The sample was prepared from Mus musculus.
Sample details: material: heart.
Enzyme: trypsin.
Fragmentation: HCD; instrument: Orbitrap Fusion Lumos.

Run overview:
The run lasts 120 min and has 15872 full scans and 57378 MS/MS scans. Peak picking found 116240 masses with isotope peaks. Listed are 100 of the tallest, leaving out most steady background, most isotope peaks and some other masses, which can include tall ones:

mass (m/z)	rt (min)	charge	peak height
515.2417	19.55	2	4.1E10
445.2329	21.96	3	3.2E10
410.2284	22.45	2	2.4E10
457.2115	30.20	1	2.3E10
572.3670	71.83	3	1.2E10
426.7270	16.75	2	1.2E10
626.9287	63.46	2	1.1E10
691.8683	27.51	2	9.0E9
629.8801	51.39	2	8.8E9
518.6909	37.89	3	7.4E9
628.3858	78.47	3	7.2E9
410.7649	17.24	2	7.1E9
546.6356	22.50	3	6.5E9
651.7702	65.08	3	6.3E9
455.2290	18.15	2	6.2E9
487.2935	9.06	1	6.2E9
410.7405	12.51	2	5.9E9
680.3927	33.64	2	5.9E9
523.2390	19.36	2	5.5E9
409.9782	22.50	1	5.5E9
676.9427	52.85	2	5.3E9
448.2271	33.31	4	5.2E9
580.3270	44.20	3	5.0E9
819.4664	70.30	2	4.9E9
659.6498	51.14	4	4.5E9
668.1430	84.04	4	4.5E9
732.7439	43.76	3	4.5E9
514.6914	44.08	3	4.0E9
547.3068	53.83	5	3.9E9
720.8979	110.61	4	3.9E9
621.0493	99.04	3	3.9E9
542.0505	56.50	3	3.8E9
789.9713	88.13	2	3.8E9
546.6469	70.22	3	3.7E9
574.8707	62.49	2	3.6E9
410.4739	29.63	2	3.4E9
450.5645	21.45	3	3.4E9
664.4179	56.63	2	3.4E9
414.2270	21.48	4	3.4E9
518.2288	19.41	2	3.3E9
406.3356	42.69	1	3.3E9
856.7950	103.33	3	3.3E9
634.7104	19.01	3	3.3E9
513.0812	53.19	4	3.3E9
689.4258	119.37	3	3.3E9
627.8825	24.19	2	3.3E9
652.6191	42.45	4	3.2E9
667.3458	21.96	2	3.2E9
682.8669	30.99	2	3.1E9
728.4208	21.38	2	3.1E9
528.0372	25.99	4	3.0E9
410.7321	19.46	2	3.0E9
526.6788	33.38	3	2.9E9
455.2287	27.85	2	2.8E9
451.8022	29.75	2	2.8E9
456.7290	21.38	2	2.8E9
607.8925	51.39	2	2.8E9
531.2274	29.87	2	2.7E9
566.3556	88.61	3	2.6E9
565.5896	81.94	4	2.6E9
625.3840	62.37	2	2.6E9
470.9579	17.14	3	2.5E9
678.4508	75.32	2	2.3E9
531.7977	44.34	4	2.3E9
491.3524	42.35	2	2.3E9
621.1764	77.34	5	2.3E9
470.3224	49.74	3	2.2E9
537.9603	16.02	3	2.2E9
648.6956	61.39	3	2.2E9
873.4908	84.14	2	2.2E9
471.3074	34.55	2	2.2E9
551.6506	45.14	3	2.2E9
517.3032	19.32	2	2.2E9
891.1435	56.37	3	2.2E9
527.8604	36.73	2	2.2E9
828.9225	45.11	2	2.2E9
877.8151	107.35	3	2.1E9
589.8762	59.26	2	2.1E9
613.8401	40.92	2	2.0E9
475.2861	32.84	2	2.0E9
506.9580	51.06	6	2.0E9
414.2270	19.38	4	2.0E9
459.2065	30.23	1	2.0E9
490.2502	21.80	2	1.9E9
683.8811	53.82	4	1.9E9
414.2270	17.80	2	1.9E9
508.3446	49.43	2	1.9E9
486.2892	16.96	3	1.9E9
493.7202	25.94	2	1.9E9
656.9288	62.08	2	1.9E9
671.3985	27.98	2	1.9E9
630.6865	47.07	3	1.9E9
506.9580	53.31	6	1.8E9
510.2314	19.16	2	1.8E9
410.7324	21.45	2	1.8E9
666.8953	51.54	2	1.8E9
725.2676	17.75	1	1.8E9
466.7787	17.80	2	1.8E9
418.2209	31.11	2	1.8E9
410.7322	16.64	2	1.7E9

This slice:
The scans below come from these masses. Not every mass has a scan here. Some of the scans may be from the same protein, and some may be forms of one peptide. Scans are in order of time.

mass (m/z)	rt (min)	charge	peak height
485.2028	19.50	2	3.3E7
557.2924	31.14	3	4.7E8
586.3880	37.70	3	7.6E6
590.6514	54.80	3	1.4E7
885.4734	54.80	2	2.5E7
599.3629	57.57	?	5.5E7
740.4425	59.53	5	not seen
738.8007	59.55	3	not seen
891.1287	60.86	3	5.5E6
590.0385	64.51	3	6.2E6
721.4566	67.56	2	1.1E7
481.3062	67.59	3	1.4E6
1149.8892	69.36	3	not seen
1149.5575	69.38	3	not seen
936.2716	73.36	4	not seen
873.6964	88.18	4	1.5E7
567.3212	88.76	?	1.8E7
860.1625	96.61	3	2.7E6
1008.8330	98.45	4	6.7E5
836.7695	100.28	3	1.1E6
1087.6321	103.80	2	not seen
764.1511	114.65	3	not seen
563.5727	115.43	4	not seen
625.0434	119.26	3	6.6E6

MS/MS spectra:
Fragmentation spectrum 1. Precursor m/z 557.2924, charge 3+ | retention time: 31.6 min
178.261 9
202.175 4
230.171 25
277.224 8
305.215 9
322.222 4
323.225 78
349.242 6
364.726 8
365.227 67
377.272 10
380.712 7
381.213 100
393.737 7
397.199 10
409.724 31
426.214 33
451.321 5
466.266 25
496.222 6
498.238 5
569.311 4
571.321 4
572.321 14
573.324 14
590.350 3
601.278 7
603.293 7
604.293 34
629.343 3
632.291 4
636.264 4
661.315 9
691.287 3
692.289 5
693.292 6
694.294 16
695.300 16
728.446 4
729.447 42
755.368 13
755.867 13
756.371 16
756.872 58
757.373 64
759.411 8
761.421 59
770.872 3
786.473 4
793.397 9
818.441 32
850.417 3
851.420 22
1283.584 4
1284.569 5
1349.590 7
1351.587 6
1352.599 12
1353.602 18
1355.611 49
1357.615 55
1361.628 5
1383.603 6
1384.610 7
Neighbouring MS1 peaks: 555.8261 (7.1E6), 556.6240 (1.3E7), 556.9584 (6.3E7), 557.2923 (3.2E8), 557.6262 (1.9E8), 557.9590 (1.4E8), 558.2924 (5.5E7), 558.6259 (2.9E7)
Ions assigned: no ion series assigned
First choice: unknown

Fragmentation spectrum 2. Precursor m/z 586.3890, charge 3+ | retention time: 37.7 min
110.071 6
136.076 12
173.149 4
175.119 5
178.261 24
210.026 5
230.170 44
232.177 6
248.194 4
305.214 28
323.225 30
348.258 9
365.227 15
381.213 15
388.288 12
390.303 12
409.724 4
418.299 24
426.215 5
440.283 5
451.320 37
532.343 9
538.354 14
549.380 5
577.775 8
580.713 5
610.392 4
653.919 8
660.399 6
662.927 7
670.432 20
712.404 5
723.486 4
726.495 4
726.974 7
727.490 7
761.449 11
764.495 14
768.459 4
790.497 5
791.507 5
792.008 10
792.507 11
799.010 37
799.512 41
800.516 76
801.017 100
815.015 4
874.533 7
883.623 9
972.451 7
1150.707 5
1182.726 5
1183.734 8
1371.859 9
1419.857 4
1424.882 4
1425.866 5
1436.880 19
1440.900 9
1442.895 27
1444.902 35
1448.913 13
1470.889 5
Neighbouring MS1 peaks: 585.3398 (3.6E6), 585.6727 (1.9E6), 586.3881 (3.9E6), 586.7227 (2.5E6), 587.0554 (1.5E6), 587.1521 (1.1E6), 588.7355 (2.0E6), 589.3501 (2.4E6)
Ions assigned: cleaved tag 305.214; a1 390.303; b1 418.299; y1 451.320; b2 532.343; y4++ 549.380; parent-NH3+++ 580.713; b6++ 653.919; b3 660.399; y6++ 670.432; b4 761.449; b5 874.533; y2 883.623
First choice: (tmtpro)-INQTIK(tmtpro)K(tmtpro) [99%]

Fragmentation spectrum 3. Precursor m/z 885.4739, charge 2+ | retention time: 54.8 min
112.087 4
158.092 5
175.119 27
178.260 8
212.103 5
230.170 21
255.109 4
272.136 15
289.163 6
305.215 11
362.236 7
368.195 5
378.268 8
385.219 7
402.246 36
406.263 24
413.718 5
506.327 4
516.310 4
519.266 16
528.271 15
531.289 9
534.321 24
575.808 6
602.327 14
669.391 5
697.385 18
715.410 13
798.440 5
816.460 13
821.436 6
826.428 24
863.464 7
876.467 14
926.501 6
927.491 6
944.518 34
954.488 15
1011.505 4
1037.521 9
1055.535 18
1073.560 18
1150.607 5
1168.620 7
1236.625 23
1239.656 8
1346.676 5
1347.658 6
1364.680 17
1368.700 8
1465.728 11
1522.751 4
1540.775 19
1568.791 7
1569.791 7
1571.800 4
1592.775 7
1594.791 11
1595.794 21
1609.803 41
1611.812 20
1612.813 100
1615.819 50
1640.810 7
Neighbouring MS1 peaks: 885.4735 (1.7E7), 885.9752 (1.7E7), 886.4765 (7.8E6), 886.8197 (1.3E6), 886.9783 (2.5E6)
Ions assigned: imm. R-NH3 112.087; y1-NH3 158.092; y1 175.119; y2-NH3 272.136; y2 289.163; cleaved tag 305.215; a1 378.268; y3-NH3 385.219; y3 402.246; b1 406.263; a2 506.327; b2-H2O 516.310; y4 531.289; b2 534.321; y5 602.327; a3 669.391; b3 697.385; y6 715.410; y7 816.460; b4 826.428; parent-H2O++ 876.467; y8-H2O 926.501; y8-NH3 927.491; y8 944.518; b5 954.488; b6-H2O 1037.521; b6 1055.535; y9 1073.560; b7-H2O 1150.607; b7 1168.620; y10 1236.625; b8 1239.656; y11-H2O 1346.676; y11-NH3 1347.658; y11 1364.680; b9 1368.700
First choice: (tmtpro)-TQYEQTLAELNR [99%]

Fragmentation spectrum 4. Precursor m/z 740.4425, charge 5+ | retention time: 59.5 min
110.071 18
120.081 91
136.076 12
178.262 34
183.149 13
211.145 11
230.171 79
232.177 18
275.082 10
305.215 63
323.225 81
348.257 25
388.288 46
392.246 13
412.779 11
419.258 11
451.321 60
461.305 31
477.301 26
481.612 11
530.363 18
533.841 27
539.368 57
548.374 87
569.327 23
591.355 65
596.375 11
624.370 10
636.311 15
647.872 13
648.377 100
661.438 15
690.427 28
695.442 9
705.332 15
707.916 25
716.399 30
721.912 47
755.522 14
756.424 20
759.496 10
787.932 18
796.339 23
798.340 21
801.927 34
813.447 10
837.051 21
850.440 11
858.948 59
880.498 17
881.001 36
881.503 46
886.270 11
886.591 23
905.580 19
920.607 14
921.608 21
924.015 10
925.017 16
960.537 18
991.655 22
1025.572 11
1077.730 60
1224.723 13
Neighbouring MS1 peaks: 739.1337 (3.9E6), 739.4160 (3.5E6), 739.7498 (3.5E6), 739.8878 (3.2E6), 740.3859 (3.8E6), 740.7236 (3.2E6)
Ions assigned: imm. F 120.081; imm. Y 136.076; int PI-CO 183.149; int PI 211.145; int C(cam)N 275.082; cleaved tag 305.215; b1 392.246; b2++ 412.779; y1 451.321; b3++ 477.301; y2-H2O 530.363; b4++ 533.841; y4++ 539.368; y2 548.374; b5++ 591.355; int YK(tmtpro) 596.375; b6++ 648.377; y9+++ 661.438; int VYK(tmtpro) 695.442; b7++ 721.912; y5++ 755.522; b8++ 801.927; y6++ 837.051; b9-NH3++ 850.440; b9++ 858.948; y7++ 886.591; int PIVYK(tmtpro) 905.580; y9++ 991.655; y4 1077.730
First choice: (tmtpro)-SK(tmtpro)ELDNFC(cam)NPIVYK(tmtpro)PK(tmtpro)PK(tmtpro) [99%]

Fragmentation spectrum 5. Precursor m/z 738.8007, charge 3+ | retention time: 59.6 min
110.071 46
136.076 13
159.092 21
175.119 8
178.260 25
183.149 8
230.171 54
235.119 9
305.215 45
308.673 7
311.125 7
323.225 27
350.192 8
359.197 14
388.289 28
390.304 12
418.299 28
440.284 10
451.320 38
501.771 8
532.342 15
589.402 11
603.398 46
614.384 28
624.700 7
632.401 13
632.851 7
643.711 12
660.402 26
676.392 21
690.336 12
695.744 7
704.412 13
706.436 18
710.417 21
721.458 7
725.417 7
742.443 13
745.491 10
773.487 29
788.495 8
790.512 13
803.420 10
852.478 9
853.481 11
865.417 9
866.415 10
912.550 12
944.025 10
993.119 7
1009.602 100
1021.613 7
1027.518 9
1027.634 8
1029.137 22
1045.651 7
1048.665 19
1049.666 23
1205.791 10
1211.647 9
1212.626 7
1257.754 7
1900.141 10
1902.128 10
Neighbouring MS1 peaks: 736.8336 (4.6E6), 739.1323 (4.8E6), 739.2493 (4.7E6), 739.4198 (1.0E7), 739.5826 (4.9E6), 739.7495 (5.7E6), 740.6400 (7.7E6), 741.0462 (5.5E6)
Ions assigned: imm. Y 136.076; cleaved tag 305.215; a1 390.304; b1 418.299; y1 451.320; b2 532.342; b5++ 603.398; y2 614.384; a3 632.401; b3 660.402; y7++ 721.458; y3-NH3 725.417; y3 742.443; a4 745.491; b4 773.487; int NQLK(tmtpro) 788.495; y5 912.550; y6 1009.602; b5 1205.791
First choice: (tmtpro)-LNQLK(tmtpro)PGLQYK(tmtpro) [99%]

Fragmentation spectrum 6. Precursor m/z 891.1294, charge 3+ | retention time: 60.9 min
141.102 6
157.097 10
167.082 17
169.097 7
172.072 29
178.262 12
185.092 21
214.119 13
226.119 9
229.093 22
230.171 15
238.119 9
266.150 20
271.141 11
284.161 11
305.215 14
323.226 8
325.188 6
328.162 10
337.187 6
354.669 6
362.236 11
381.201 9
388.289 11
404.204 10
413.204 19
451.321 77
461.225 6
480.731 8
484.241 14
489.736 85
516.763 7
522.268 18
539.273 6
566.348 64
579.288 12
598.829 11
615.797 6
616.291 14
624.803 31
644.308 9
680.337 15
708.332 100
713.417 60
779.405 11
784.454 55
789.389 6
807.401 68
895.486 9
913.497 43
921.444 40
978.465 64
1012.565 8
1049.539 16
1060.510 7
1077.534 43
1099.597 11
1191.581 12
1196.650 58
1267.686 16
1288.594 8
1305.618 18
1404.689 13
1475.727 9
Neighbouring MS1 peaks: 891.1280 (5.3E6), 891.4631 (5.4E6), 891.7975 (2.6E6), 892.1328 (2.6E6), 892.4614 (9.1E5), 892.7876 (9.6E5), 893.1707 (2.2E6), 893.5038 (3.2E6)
Ions assigned: int AP-CO 141.102; int GV 157.097; int PS-H2O 167.082; int AP 169.097; int NG 172.072; int PS 185.092; int VN 214.119; int NGG 229.093; int PSV-H2O 266.150; int VNG 271.141; int PSV 284.161; cleaved tag 305.215; int GVAP 325.188; int GVNG 328.162; b1 362.236; int PSVE 413.204; y1 451.321; int PSVEA 484.241; b2 522.268; y2 566.348; b3 579.288; y8++ 598.829; a4 680.337; b4 708.332; y3 713.417; a5 779.405; y4 784.454; b5-H2O 789.389; b5 807.401; y5-H2O 895.486; y5 913.497; b6 921.444; b7 978.465; y6 1012.565; a8 1049.539; b8-NH3 1060.510; b8 1077.534; y7 1099.597; b9 1191.581; y8 1196.650; y9 1267.686; b11-NH3 1288.594; b11 1305.618; b12 1404.689; b13 1475.727
First choice: (tmtpro)-GC(cam)GEVNGVNGGVAPSVEAFDK(tmtpro) [99%]

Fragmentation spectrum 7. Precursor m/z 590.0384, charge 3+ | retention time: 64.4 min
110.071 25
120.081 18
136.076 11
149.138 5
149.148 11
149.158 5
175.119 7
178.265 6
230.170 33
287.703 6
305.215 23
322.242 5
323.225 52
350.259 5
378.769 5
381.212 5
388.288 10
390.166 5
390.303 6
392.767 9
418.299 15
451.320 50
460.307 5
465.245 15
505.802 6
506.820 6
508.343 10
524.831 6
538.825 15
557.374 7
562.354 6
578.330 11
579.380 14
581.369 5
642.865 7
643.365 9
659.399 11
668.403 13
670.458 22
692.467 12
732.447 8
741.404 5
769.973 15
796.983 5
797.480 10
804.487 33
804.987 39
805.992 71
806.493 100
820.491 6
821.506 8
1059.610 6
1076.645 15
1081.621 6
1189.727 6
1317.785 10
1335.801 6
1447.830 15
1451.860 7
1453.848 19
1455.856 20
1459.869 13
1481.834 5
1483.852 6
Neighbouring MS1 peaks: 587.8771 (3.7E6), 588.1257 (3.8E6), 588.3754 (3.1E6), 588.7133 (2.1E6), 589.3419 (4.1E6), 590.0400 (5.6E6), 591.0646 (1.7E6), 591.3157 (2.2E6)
Ions assigned: imm. Y 136.076; b2++ 287.703; cleaved tag 305.215; int PYE 390.166; a1 390.303; b1 418.299; y1 451.320; b6++ 538.825; b2-NH3 557.374; y2-NH3 562.354; y2 579.380; b8++ 659.399; b3-NH3 670.458; y3 692.467; y4-NH3 804.487; y4 821.506; b6-NH3 1059.610; b6 1076.645; y6 1081.621; b7 1189.727; b8 1317.785
First choice: (tmtpro)-IRLPYELQK(tmtpro) [99%]

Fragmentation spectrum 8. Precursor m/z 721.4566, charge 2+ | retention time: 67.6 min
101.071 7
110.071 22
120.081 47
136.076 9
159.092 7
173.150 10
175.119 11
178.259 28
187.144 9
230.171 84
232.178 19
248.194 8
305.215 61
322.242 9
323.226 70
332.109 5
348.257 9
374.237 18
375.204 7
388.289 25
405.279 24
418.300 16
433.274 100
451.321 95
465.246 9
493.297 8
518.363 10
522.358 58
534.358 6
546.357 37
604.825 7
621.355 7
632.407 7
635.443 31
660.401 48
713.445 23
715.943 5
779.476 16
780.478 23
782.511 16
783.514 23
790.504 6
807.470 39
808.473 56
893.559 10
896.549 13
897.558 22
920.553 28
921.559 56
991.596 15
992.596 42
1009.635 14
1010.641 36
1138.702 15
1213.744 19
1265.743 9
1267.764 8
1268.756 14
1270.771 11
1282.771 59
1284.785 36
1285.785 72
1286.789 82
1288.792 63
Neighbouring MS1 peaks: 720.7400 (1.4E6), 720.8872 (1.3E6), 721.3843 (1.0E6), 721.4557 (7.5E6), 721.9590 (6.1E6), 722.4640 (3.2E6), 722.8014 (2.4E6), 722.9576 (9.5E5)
Ions assigned: imm. Q 101.071; imm. F 120.081; cleaved tag 305.215; int LNF 375.204; a1 405.279; b1 433.274; y1 451.321; a2 518.363; y2 522.358; b2 546.357; a3 632.407; y3 635.443; b3 660.401; a4 779.476; y4 782.511; b4 807.470; y5 896.549; b5 920.553; b6 991.596; y6 1009.635
First choice: (tmtpro)-QLNFLAK(tmtpro) [99%]

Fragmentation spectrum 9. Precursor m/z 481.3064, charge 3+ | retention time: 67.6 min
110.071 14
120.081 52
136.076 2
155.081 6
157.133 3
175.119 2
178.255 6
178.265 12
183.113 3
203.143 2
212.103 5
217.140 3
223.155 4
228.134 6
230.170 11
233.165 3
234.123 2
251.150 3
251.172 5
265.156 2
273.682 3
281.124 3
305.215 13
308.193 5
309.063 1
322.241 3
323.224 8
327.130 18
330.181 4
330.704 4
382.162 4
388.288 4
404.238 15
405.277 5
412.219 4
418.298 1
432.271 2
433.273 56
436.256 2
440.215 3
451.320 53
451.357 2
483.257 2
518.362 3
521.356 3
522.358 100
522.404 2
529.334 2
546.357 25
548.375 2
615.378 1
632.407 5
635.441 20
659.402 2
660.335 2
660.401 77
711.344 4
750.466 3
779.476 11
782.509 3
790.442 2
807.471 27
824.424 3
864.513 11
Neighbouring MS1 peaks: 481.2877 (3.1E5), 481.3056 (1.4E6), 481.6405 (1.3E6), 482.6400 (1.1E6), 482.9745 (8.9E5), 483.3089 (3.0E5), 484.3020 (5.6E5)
Same neutral mass as scan 8, in a different charge state and at about the same time. The peaks in common include scan 8's b1, b2, b3, b4, y1, y2, y3 and y4.
Ions assigned: imm. F 120.081; int LN 228.134; cleaved tag 305.215; a1 405.277; b1 433.273; y1 451.320; a2 518.362; y2 522.358; b2-NH3 529.334; b2 546.357; a3 632.407; y3 635.441; b3 660.401; a4 779.476; y4 782.509; b4-NH3 790.442; b4 807.471
First choice: (tmtpro)-QLNFLAK(tmtpro) [99%]

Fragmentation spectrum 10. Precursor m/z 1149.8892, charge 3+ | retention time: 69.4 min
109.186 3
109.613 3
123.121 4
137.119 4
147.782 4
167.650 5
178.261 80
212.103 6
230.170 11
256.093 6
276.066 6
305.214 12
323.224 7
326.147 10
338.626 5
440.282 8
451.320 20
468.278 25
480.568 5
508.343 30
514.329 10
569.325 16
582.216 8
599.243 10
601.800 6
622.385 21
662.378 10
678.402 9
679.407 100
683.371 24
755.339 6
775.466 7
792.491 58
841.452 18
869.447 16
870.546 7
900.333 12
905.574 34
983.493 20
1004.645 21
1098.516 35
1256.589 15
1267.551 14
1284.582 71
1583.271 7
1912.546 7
Ions assigned: int PN 212.103; int DC(cam) 276.066; cleaved tag 305.214; int PNN 326.147; a1 440.282; y1 451.320; b1 468.278; y2 508.343; b2 569.325; int PNNTGD 599.243; y3 622.385; y4-NH3 662.378; y4 679.407; b3 683.371; y5-NH3 775.466; y5 792.491; a4 841.452; b4 869.447; y6 905.574; b5 983.493; y7 1004.645; b6 1098.516; a8 1256.589; b8-NH3 1267.551; b8 1284.582
First choice: (tmtpro)-YTNWNDGEPNNTGDGEDC(cam)VVILGNGK(tmtpro) with an M+1 precursor [95%]

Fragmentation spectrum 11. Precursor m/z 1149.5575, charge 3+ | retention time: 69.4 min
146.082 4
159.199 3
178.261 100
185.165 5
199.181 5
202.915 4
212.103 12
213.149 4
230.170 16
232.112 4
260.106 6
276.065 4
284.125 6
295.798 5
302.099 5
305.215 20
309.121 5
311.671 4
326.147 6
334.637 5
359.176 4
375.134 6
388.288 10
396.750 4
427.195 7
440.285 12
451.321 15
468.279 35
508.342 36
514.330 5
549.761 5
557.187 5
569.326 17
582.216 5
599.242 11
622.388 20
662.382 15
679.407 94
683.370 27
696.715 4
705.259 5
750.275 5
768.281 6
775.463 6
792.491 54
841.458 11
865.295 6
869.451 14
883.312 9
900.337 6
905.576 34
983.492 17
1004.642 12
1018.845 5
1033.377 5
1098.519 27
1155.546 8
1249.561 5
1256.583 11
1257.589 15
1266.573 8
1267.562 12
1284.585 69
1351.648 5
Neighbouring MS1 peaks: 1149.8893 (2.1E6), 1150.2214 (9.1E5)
Ions assigned: int PN 212.103; int C(cam)V-CO 232.112; int C(cam)V 260.106; int DC(cam) 276.065; int GEP 284.125; int DGE 302.099; cleaved tag 305.215; int PNN 326.147; int C(cam)VV 359.176; int DC(cam)V 375.134; y5++ 396.750; int PNNT 427.195; a1 440.285; y1 451.321; b1 468.279; y2 508.342; b2 569.326; int PNNTGD 599.242; y3 622.388; y4-NH3 662.382; y4 679.407; b3 683.370; y5-NH3 775.463; y5 792.491; a4 841.458; b4 869.451; y6 905.576; b5 983.492; y7 1004.642; b6 1098.519; b7 1155.546; a8 1256.583; a8 iso1 1257.589; b8-H2O 1266.573; b8-NH3 1267.562; b8 1284.585
First choice: (tmtpro)-YTNWNDGEPNNTGDGEDC(cam)VVILGNGK(tmtpro) [99%]

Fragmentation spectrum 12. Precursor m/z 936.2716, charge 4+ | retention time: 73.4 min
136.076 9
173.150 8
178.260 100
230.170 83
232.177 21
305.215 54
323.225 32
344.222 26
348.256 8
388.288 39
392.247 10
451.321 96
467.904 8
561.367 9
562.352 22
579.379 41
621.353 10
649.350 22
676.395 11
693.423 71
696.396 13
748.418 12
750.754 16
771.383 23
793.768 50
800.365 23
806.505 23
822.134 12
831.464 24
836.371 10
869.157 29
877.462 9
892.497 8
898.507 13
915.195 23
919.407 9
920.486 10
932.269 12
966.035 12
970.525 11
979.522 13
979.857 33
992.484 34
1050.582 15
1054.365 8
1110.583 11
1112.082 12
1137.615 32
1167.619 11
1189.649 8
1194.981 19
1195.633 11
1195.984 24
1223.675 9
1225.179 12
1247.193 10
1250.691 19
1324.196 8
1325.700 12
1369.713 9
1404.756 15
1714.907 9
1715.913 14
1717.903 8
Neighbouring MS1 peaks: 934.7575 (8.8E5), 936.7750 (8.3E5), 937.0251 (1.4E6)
Ions assigned: imm. Y 136.076; cleaved tag 305.215; b1 392.247; y1 451.321; y2-H2O 561.367; y2-NH3 562.352; y2 579.379; a3 621.353; b3 649.350; y3-NH3 676.395; y3 693.423; b10+++ 696.396; b4 748.418; b11+++ 750.754; b12+++ 793.768; y4 806.505; b13+++ 831.464; b14+++ 869.157; b5 877.462; b17+++ 979.522; b17+++ iso1 979.857; b6 992.484; y6 1050.582; y7 1137.615; y8 1250.691
First choice: (tmtpro)-SQEVEDK(tmtpro)TK(tmtpro)EYELLSDELNQK(tmtpro) [99%]

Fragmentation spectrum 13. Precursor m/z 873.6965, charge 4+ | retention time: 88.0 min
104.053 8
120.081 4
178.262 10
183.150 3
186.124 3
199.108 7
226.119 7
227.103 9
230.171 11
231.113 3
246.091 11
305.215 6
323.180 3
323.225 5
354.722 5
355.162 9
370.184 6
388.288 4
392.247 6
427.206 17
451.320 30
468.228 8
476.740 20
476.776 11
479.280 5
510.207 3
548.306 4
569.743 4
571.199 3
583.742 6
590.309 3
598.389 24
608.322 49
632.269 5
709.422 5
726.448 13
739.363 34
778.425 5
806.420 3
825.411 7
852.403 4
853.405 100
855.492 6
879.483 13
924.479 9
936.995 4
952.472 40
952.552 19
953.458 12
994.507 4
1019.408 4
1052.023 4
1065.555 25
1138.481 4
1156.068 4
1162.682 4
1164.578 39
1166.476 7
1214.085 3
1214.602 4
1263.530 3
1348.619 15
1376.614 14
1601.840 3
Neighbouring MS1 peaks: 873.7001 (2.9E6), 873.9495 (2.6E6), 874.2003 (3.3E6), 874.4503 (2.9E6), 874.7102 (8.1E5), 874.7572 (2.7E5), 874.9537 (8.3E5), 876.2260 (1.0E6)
Ions assigned: imm. M 104.053; imm. F 120.081; int PE-CO 199.108; int PQ 226.119; int PE 227.103; int MN 246.091; cleaved tag 305.215; int PEQ 355.162; b1 392.247; y1 451.320; y5++ 476.776; b2 479.280; int PQDDD 571.199; b3-H2O 590.309; y2 598.389; b3 608.322; y3-NH3 709.422; y3 726.448; b4 739.363; a5 825.411; b5 853.405; y4 855.492; y11++ 879.483; a6 924.479; y12++ 936.995; b6 952.472; y5 952.552; y13++ 994.507; y14++ 1052.023; b7 1065.555; y16-NH3++ 1156.068; y7 1162.682; y16++ 1164.578; b18++ 1214.085
First choice: (tmtpro)-SSEMNVLVPQDDDYREFPIPEQFK(tmtpro) [99%]

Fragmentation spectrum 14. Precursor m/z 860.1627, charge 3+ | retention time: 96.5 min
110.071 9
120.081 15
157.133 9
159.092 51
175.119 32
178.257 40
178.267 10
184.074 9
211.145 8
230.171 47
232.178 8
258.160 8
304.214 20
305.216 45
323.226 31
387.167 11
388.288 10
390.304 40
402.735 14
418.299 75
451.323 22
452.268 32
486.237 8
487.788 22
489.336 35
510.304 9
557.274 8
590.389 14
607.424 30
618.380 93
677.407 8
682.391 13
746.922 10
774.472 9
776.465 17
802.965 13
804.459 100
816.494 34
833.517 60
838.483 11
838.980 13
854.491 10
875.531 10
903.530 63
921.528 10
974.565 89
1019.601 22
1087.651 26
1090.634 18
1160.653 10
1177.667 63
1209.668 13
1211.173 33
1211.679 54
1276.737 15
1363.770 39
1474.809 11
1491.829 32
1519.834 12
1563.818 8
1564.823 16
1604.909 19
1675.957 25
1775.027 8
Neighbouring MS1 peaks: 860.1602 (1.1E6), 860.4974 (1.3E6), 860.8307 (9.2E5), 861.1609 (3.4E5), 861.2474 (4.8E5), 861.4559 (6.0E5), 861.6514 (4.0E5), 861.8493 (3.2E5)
Ions assigned: imm. W 159.092; y1 175.119; y2++ 304.214; cleaved tag 305.216; int AEW 387.167; a1 390.304; b1 418.299; int AEWV 486.237; b2 489.336; y5++ 510.304; a3 590.389; y2 607.424; b3 618.380; y9++ 682.391; a4 776.465; y11++ 802.965; b4 804.459; y4-NH3 816.494; y4 833.517; y12++ 838.483; y12++ iso1 838.980; parent-NH3+++ 854.491; a5 875.531; b5 903.530; b6 974.565; y5 1019.601; b7 1087.651; y6 1090.634; y7-NH3 1160.653; y7 1177.667; y8 1276.737; y9 1363.770; y10-NH3 1474.809; y10 1491.829; y11 1604.909; y12 1675.957; y13 1775.027
First choice: (tmtpro)-LAEWVAIQSVSAWPEK(tmtpro)R [99%]

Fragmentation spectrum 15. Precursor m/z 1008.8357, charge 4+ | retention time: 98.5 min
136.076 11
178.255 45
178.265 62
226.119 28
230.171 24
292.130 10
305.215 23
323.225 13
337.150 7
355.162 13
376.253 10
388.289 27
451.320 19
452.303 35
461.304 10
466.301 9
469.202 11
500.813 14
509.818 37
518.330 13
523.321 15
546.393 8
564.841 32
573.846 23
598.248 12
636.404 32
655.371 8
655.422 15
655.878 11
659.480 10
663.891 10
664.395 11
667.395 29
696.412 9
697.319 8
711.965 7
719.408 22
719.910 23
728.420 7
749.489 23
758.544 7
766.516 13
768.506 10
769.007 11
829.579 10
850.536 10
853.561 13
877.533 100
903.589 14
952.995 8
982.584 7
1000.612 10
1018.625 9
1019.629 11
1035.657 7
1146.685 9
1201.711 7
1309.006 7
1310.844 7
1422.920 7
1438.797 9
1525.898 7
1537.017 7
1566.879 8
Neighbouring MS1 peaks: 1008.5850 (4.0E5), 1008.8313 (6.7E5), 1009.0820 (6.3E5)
Ions assigned: imm. Y 136.076; cleaved tag 305.215; int PQE-H2O 337.150; int PQE 355.162; b1 376.253; y1 451.320; int PQEN 469.202; b2 523.321; int PQENE 598.248; b3 636.404; y6++ 655.422; int LLK(tmtpro) 659.480; y3 667.395; int PQENEV 697.319; y7++ 711.965; b4 749.489; int VLLK(tmtpro) 758.544; y8++ 768.506; y8++ iso1 769.007; y10++ 853.561; y5 877.533; b7-CH4SO 1018.625; b7-CH4SO iso1 1019.629; b8-CH4SO 1146.685; y16++ 1201.711; y7 1422.920
First choice: (tmtpro)-AFLLM(ox)VSQYQQPQENEVAVLLK(tmtpro)PISEK(tmtpro) with an M+1 precursor [80%]; other [20%]

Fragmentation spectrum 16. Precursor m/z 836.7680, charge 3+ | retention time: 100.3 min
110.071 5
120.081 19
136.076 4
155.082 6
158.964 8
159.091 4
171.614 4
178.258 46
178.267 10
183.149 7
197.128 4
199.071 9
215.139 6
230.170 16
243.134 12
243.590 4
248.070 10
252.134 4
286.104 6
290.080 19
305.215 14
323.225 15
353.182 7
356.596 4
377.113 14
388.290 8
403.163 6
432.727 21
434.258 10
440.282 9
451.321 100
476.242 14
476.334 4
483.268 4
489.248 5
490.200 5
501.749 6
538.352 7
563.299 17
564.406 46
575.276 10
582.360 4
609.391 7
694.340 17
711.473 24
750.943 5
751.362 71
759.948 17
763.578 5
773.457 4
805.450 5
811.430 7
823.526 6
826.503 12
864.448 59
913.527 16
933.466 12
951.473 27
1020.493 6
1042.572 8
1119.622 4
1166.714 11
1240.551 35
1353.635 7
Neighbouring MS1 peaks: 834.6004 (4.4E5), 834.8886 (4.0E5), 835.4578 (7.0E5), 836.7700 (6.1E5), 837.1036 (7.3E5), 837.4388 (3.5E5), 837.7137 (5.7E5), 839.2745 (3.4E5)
Ions assigned: imm. F 120.081; int EL-CO 215.139; int EL 243.134; int SC(cam) 248.070; int C(cam)E 290.080; cleaved tag 305.215; int SC(cam)E 377.113; int C(cam)EL 403.163; b1 434.258; y1 451.321; int ISC(cam)E 490.200; b2 563.299; y2 564.406; b3 694.340; y3 711.473; b4 751.362; y4 826.503; b5 864.448; y5 913.527; b6-H2O 933.466; b6 951.473; y6 1042.572; b8 1240.551; b9 1353.635
First choice: (tmtpro)-EEMGISC(cam)ELLESDFLK(tmtpro) [99%]

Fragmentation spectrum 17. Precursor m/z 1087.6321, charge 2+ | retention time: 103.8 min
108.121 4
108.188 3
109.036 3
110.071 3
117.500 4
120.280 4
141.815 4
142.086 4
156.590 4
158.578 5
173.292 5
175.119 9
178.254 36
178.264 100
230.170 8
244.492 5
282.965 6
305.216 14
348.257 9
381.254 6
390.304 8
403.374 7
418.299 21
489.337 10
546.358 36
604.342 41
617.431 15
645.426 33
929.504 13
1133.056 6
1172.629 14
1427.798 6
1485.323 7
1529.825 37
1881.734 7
Ions assigned: y1 175.119; cleaved tag 305.216; a1 390.304; b1 418.299; b2 489.337; b3 546.358; y5 604.342; a4 617.431; b4 645.426; y8 929.504; y11 1172.629; y14 1529.825
First choice: (tmtpro)-LAGVPFLGSVPLDSQLTR [90%]

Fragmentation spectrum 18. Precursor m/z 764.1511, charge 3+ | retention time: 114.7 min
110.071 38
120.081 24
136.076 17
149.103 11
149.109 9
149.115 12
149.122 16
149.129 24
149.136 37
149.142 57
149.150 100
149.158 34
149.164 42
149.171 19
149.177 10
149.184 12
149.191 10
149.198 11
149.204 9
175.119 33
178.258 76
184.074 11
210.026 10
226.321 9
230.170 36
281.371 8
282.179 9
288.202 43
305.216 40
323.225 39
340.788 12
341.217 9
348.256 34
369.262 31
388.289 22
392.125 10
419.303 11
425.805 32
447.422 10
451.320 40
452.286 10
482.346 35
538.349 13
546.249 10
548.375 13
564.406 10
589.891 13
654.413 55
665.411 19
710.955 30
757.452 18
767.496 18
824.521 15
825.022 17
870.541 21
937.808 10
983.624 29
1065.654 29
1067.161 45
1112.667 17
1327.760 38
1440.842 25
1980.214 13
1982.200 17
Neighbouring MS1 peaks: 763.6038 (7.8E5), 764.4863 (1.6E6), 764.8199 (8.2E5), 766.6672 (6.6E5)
Ions assigned: y1 175.119; y2 288.202; cleaved tag 305.216; int ILN 341.217; b1++ 369.262; b2++ 425.805; b3++ 482.346; b5++ 589.891; b6++ 654.413; b7++ 710.955; y6 757.452; b8++ 767.496; b9++ 824.521; b9++ iso1 825.022; y7 870.541; y8 983.624; y9 1112.667; y11 1327.760; y12 1440.842
First choice: (tmtpro)-K(tmtpro)IISQEILNLIELR [99%]

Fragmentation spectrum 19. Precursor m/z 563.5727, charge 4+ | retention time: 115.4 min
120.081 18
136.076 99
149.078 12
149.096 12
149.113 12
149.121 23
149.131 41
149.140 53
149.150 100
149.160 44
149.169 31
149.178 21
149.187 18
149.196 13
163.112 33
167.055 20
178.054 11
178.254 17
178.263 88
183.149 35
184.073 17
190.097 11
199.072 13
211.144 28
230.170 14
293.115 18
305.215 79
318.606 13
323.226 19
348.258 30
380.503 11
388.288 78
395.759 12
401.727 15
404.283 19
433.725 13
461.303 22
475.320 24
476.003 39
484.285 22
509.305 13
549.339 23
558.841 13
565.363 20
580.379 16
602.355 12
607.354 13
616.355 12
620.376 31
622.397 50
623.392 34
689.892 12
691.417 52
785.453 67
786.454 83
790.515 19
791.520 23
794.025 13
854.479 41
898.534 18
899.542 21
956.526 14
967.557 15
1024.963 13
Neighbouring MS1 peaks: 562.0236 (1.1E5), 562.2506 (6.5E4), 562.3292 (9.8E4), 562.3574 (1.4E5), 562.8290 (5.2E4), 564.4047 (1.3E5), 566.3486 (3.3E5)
Ions assigned: imm. Y 136.076; cleaved tag 305.215; b2 549.339; y2 565.363; b3 620.376; b4 691.417; b5 854.479; b6 967.557
First choice: (tmtpro)-MLAAYLYEVSQLK(tmtpro)N [90%]

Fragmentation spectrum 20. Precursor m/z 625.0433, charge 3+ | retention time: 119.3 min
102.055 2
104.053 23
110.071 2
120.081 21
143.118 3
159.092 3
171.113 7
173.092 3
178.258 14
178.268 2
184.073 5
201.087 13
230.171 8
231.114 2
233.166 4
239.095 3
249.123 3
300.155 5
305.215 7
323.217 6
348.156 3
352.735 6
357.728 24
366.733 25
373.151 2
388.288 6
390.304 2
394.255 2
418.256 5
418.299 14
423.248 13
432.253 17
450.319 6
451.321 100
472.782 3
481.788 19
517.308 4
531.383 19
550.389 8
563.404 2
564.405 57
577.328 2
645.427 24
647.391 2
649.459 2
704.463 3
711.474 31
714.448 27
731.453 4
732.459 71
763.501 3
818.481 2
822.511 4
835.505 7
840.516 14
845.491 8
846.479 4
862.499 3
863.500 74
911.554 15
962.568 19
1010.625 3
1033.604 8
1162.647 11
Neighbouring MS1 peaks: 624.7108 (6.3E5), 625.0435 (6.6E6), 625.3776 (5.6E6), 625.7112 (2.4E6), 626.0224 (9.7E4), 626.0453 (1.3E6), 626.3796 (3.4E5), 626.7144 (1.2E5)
Ions assigned: imm. E 102.055; imm. M 104.053; imm. F 120.081; int VA-CO 143.118; int VA 171.113; int AE-CO 173.092; int AE 201.087; int MV 231.114; int VAE 300.155; cleaved tag 305.215; int AEF 348.156; a1 390.304; b1 418.299; y1 451.321; b2 531.383; y2 564.405; b3 645.427; a4 704.463; y3 711.474; b4-H2O 714.448; b4 732.459; y4-H2O 822.511; a5 835.505; y4 840.516; b5-H2O 845.491; b5-NH3 846.479; b5 863.500; y5 911.554; b6 962.568; y6 1010.625; b7 1033.604; b8 1162.647
First choice: (tmtpro)-LINSMVAEFLK(tmtpro) [99%]

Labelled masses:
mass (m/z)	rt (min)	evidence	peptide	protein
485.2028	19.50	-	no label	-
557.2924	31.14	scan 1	no label	-
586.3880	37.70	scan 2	(tmtpro)-INQTIK(tmtpro)K(tmtpro)	Hspa4l
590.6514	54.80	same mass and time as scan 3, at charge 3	(tmtpro)-TQYEQTLAELNR	Pacsin3
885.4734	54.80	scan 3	(tmtpro)-TQYEQTLAELNR	Pacsin3
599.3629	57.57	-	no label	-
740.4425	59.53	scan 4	(tmtpro)-SK(tmtpro)ELDNFC(cam)NPIVYK(tmtpro)PK(tmtpro)PK(tmtpro)	Hspa4l
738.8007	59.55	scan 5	(tmtpro)-LNQLK(tmtpro)PGLQYK(tmtpro)	Ilf3
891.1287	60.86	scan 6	(tmtpro)-GC(cam)GEVNGVNGGVAPSVEAFDK(tmtpro)	Cap2
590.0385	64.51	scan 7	(tmtpro)-IRLPYELQK(tmtpro)	Hspa4l
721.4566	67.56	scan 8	(tmtpro)-QLNFLAK(tmtpro)	Ilk
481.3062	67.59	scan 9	(tmtpro)-QLNFLAK(tmtpro)	Ilk
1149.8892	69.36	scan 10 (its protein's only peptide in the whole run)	(tmtpro)-YTNWNDGEPNNTGDGEDC(cam)VVILGNGK(tmtpro) with an M+1 precursor	Mbl2 (rests on one peptide)
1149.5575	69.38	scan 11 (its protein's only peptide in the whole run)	(tmtpro)-YTNWNDGEPNNTGDGEDC(cam)VVILGNGK(tmtpro)	Mbl2 (rests on one peptide)
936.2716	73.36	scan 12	(tmtpro)-SQEVEDK(tmtpro)TK(tmtpro)EYELLSDELNQK(tmtpro)	Kif5b
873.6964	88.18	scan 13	(tmtpro)-SSEMNVLVPQDDDYREFPIPEQFK(tmtpro)	Cap2
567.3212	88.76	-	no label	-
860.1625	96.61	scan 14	(tmtpro)-LAEWVAIQSVSAWPEK(tmtpro)R	Cndp2
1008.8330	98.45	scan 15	(tmtpro)-AFLLM(ox)VSQYQQPQENEVAVLLK(tmtpro)PISEK(tmtpro) with an M+1 precursor (uncertain)	Cap2, if the peptide is right
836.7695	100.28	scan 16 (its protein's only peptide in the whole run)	(tmtpro)-EEMGISC(cam)ELLESDFLK(tmtpro)	Itga9 (rests on one peptide)
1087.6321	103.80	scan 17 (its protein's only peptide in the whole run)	(tmtpro)-LAGVPFLGSVPLDSQLTR	Nubp2 (rests on one peptide)
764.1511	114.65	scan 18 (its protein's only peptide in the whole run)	(tmtpro)-K(tmtpro)IISQEILNLIELR	Iigp1 (rests on one peptide)
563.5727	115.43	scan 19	(tmtpro)-MLAAYLYEVSQLK(tmtpro)N	Cndp2
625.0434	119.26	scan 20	(tmtpro)-LINSMVAEFLK(tmtpro)	Cap2

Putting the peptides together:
- Scans 2, 4 and 7: 3 peptides of Heat shock 70 kDa protein 4L (Hspa4l, P48722). These scans cover residues 85-93, 568-574 and 775-792 of its 838 residues.
- Scans 6, 13 and 20: 3 peptides of Adenylyl cyclase-associated protein 2 (Cap2, Q9CYT6). These scans cover residues 31-62 and 436-459 of its 476 residues. Scan 15 may belong here too.
- Scans 14 and 19: 2 peptides of Cytosolic non-specific dipeptidase (Cndp2, Q9D1A2). These scans cover residues 22-38 and 462-475 of its 475 residues.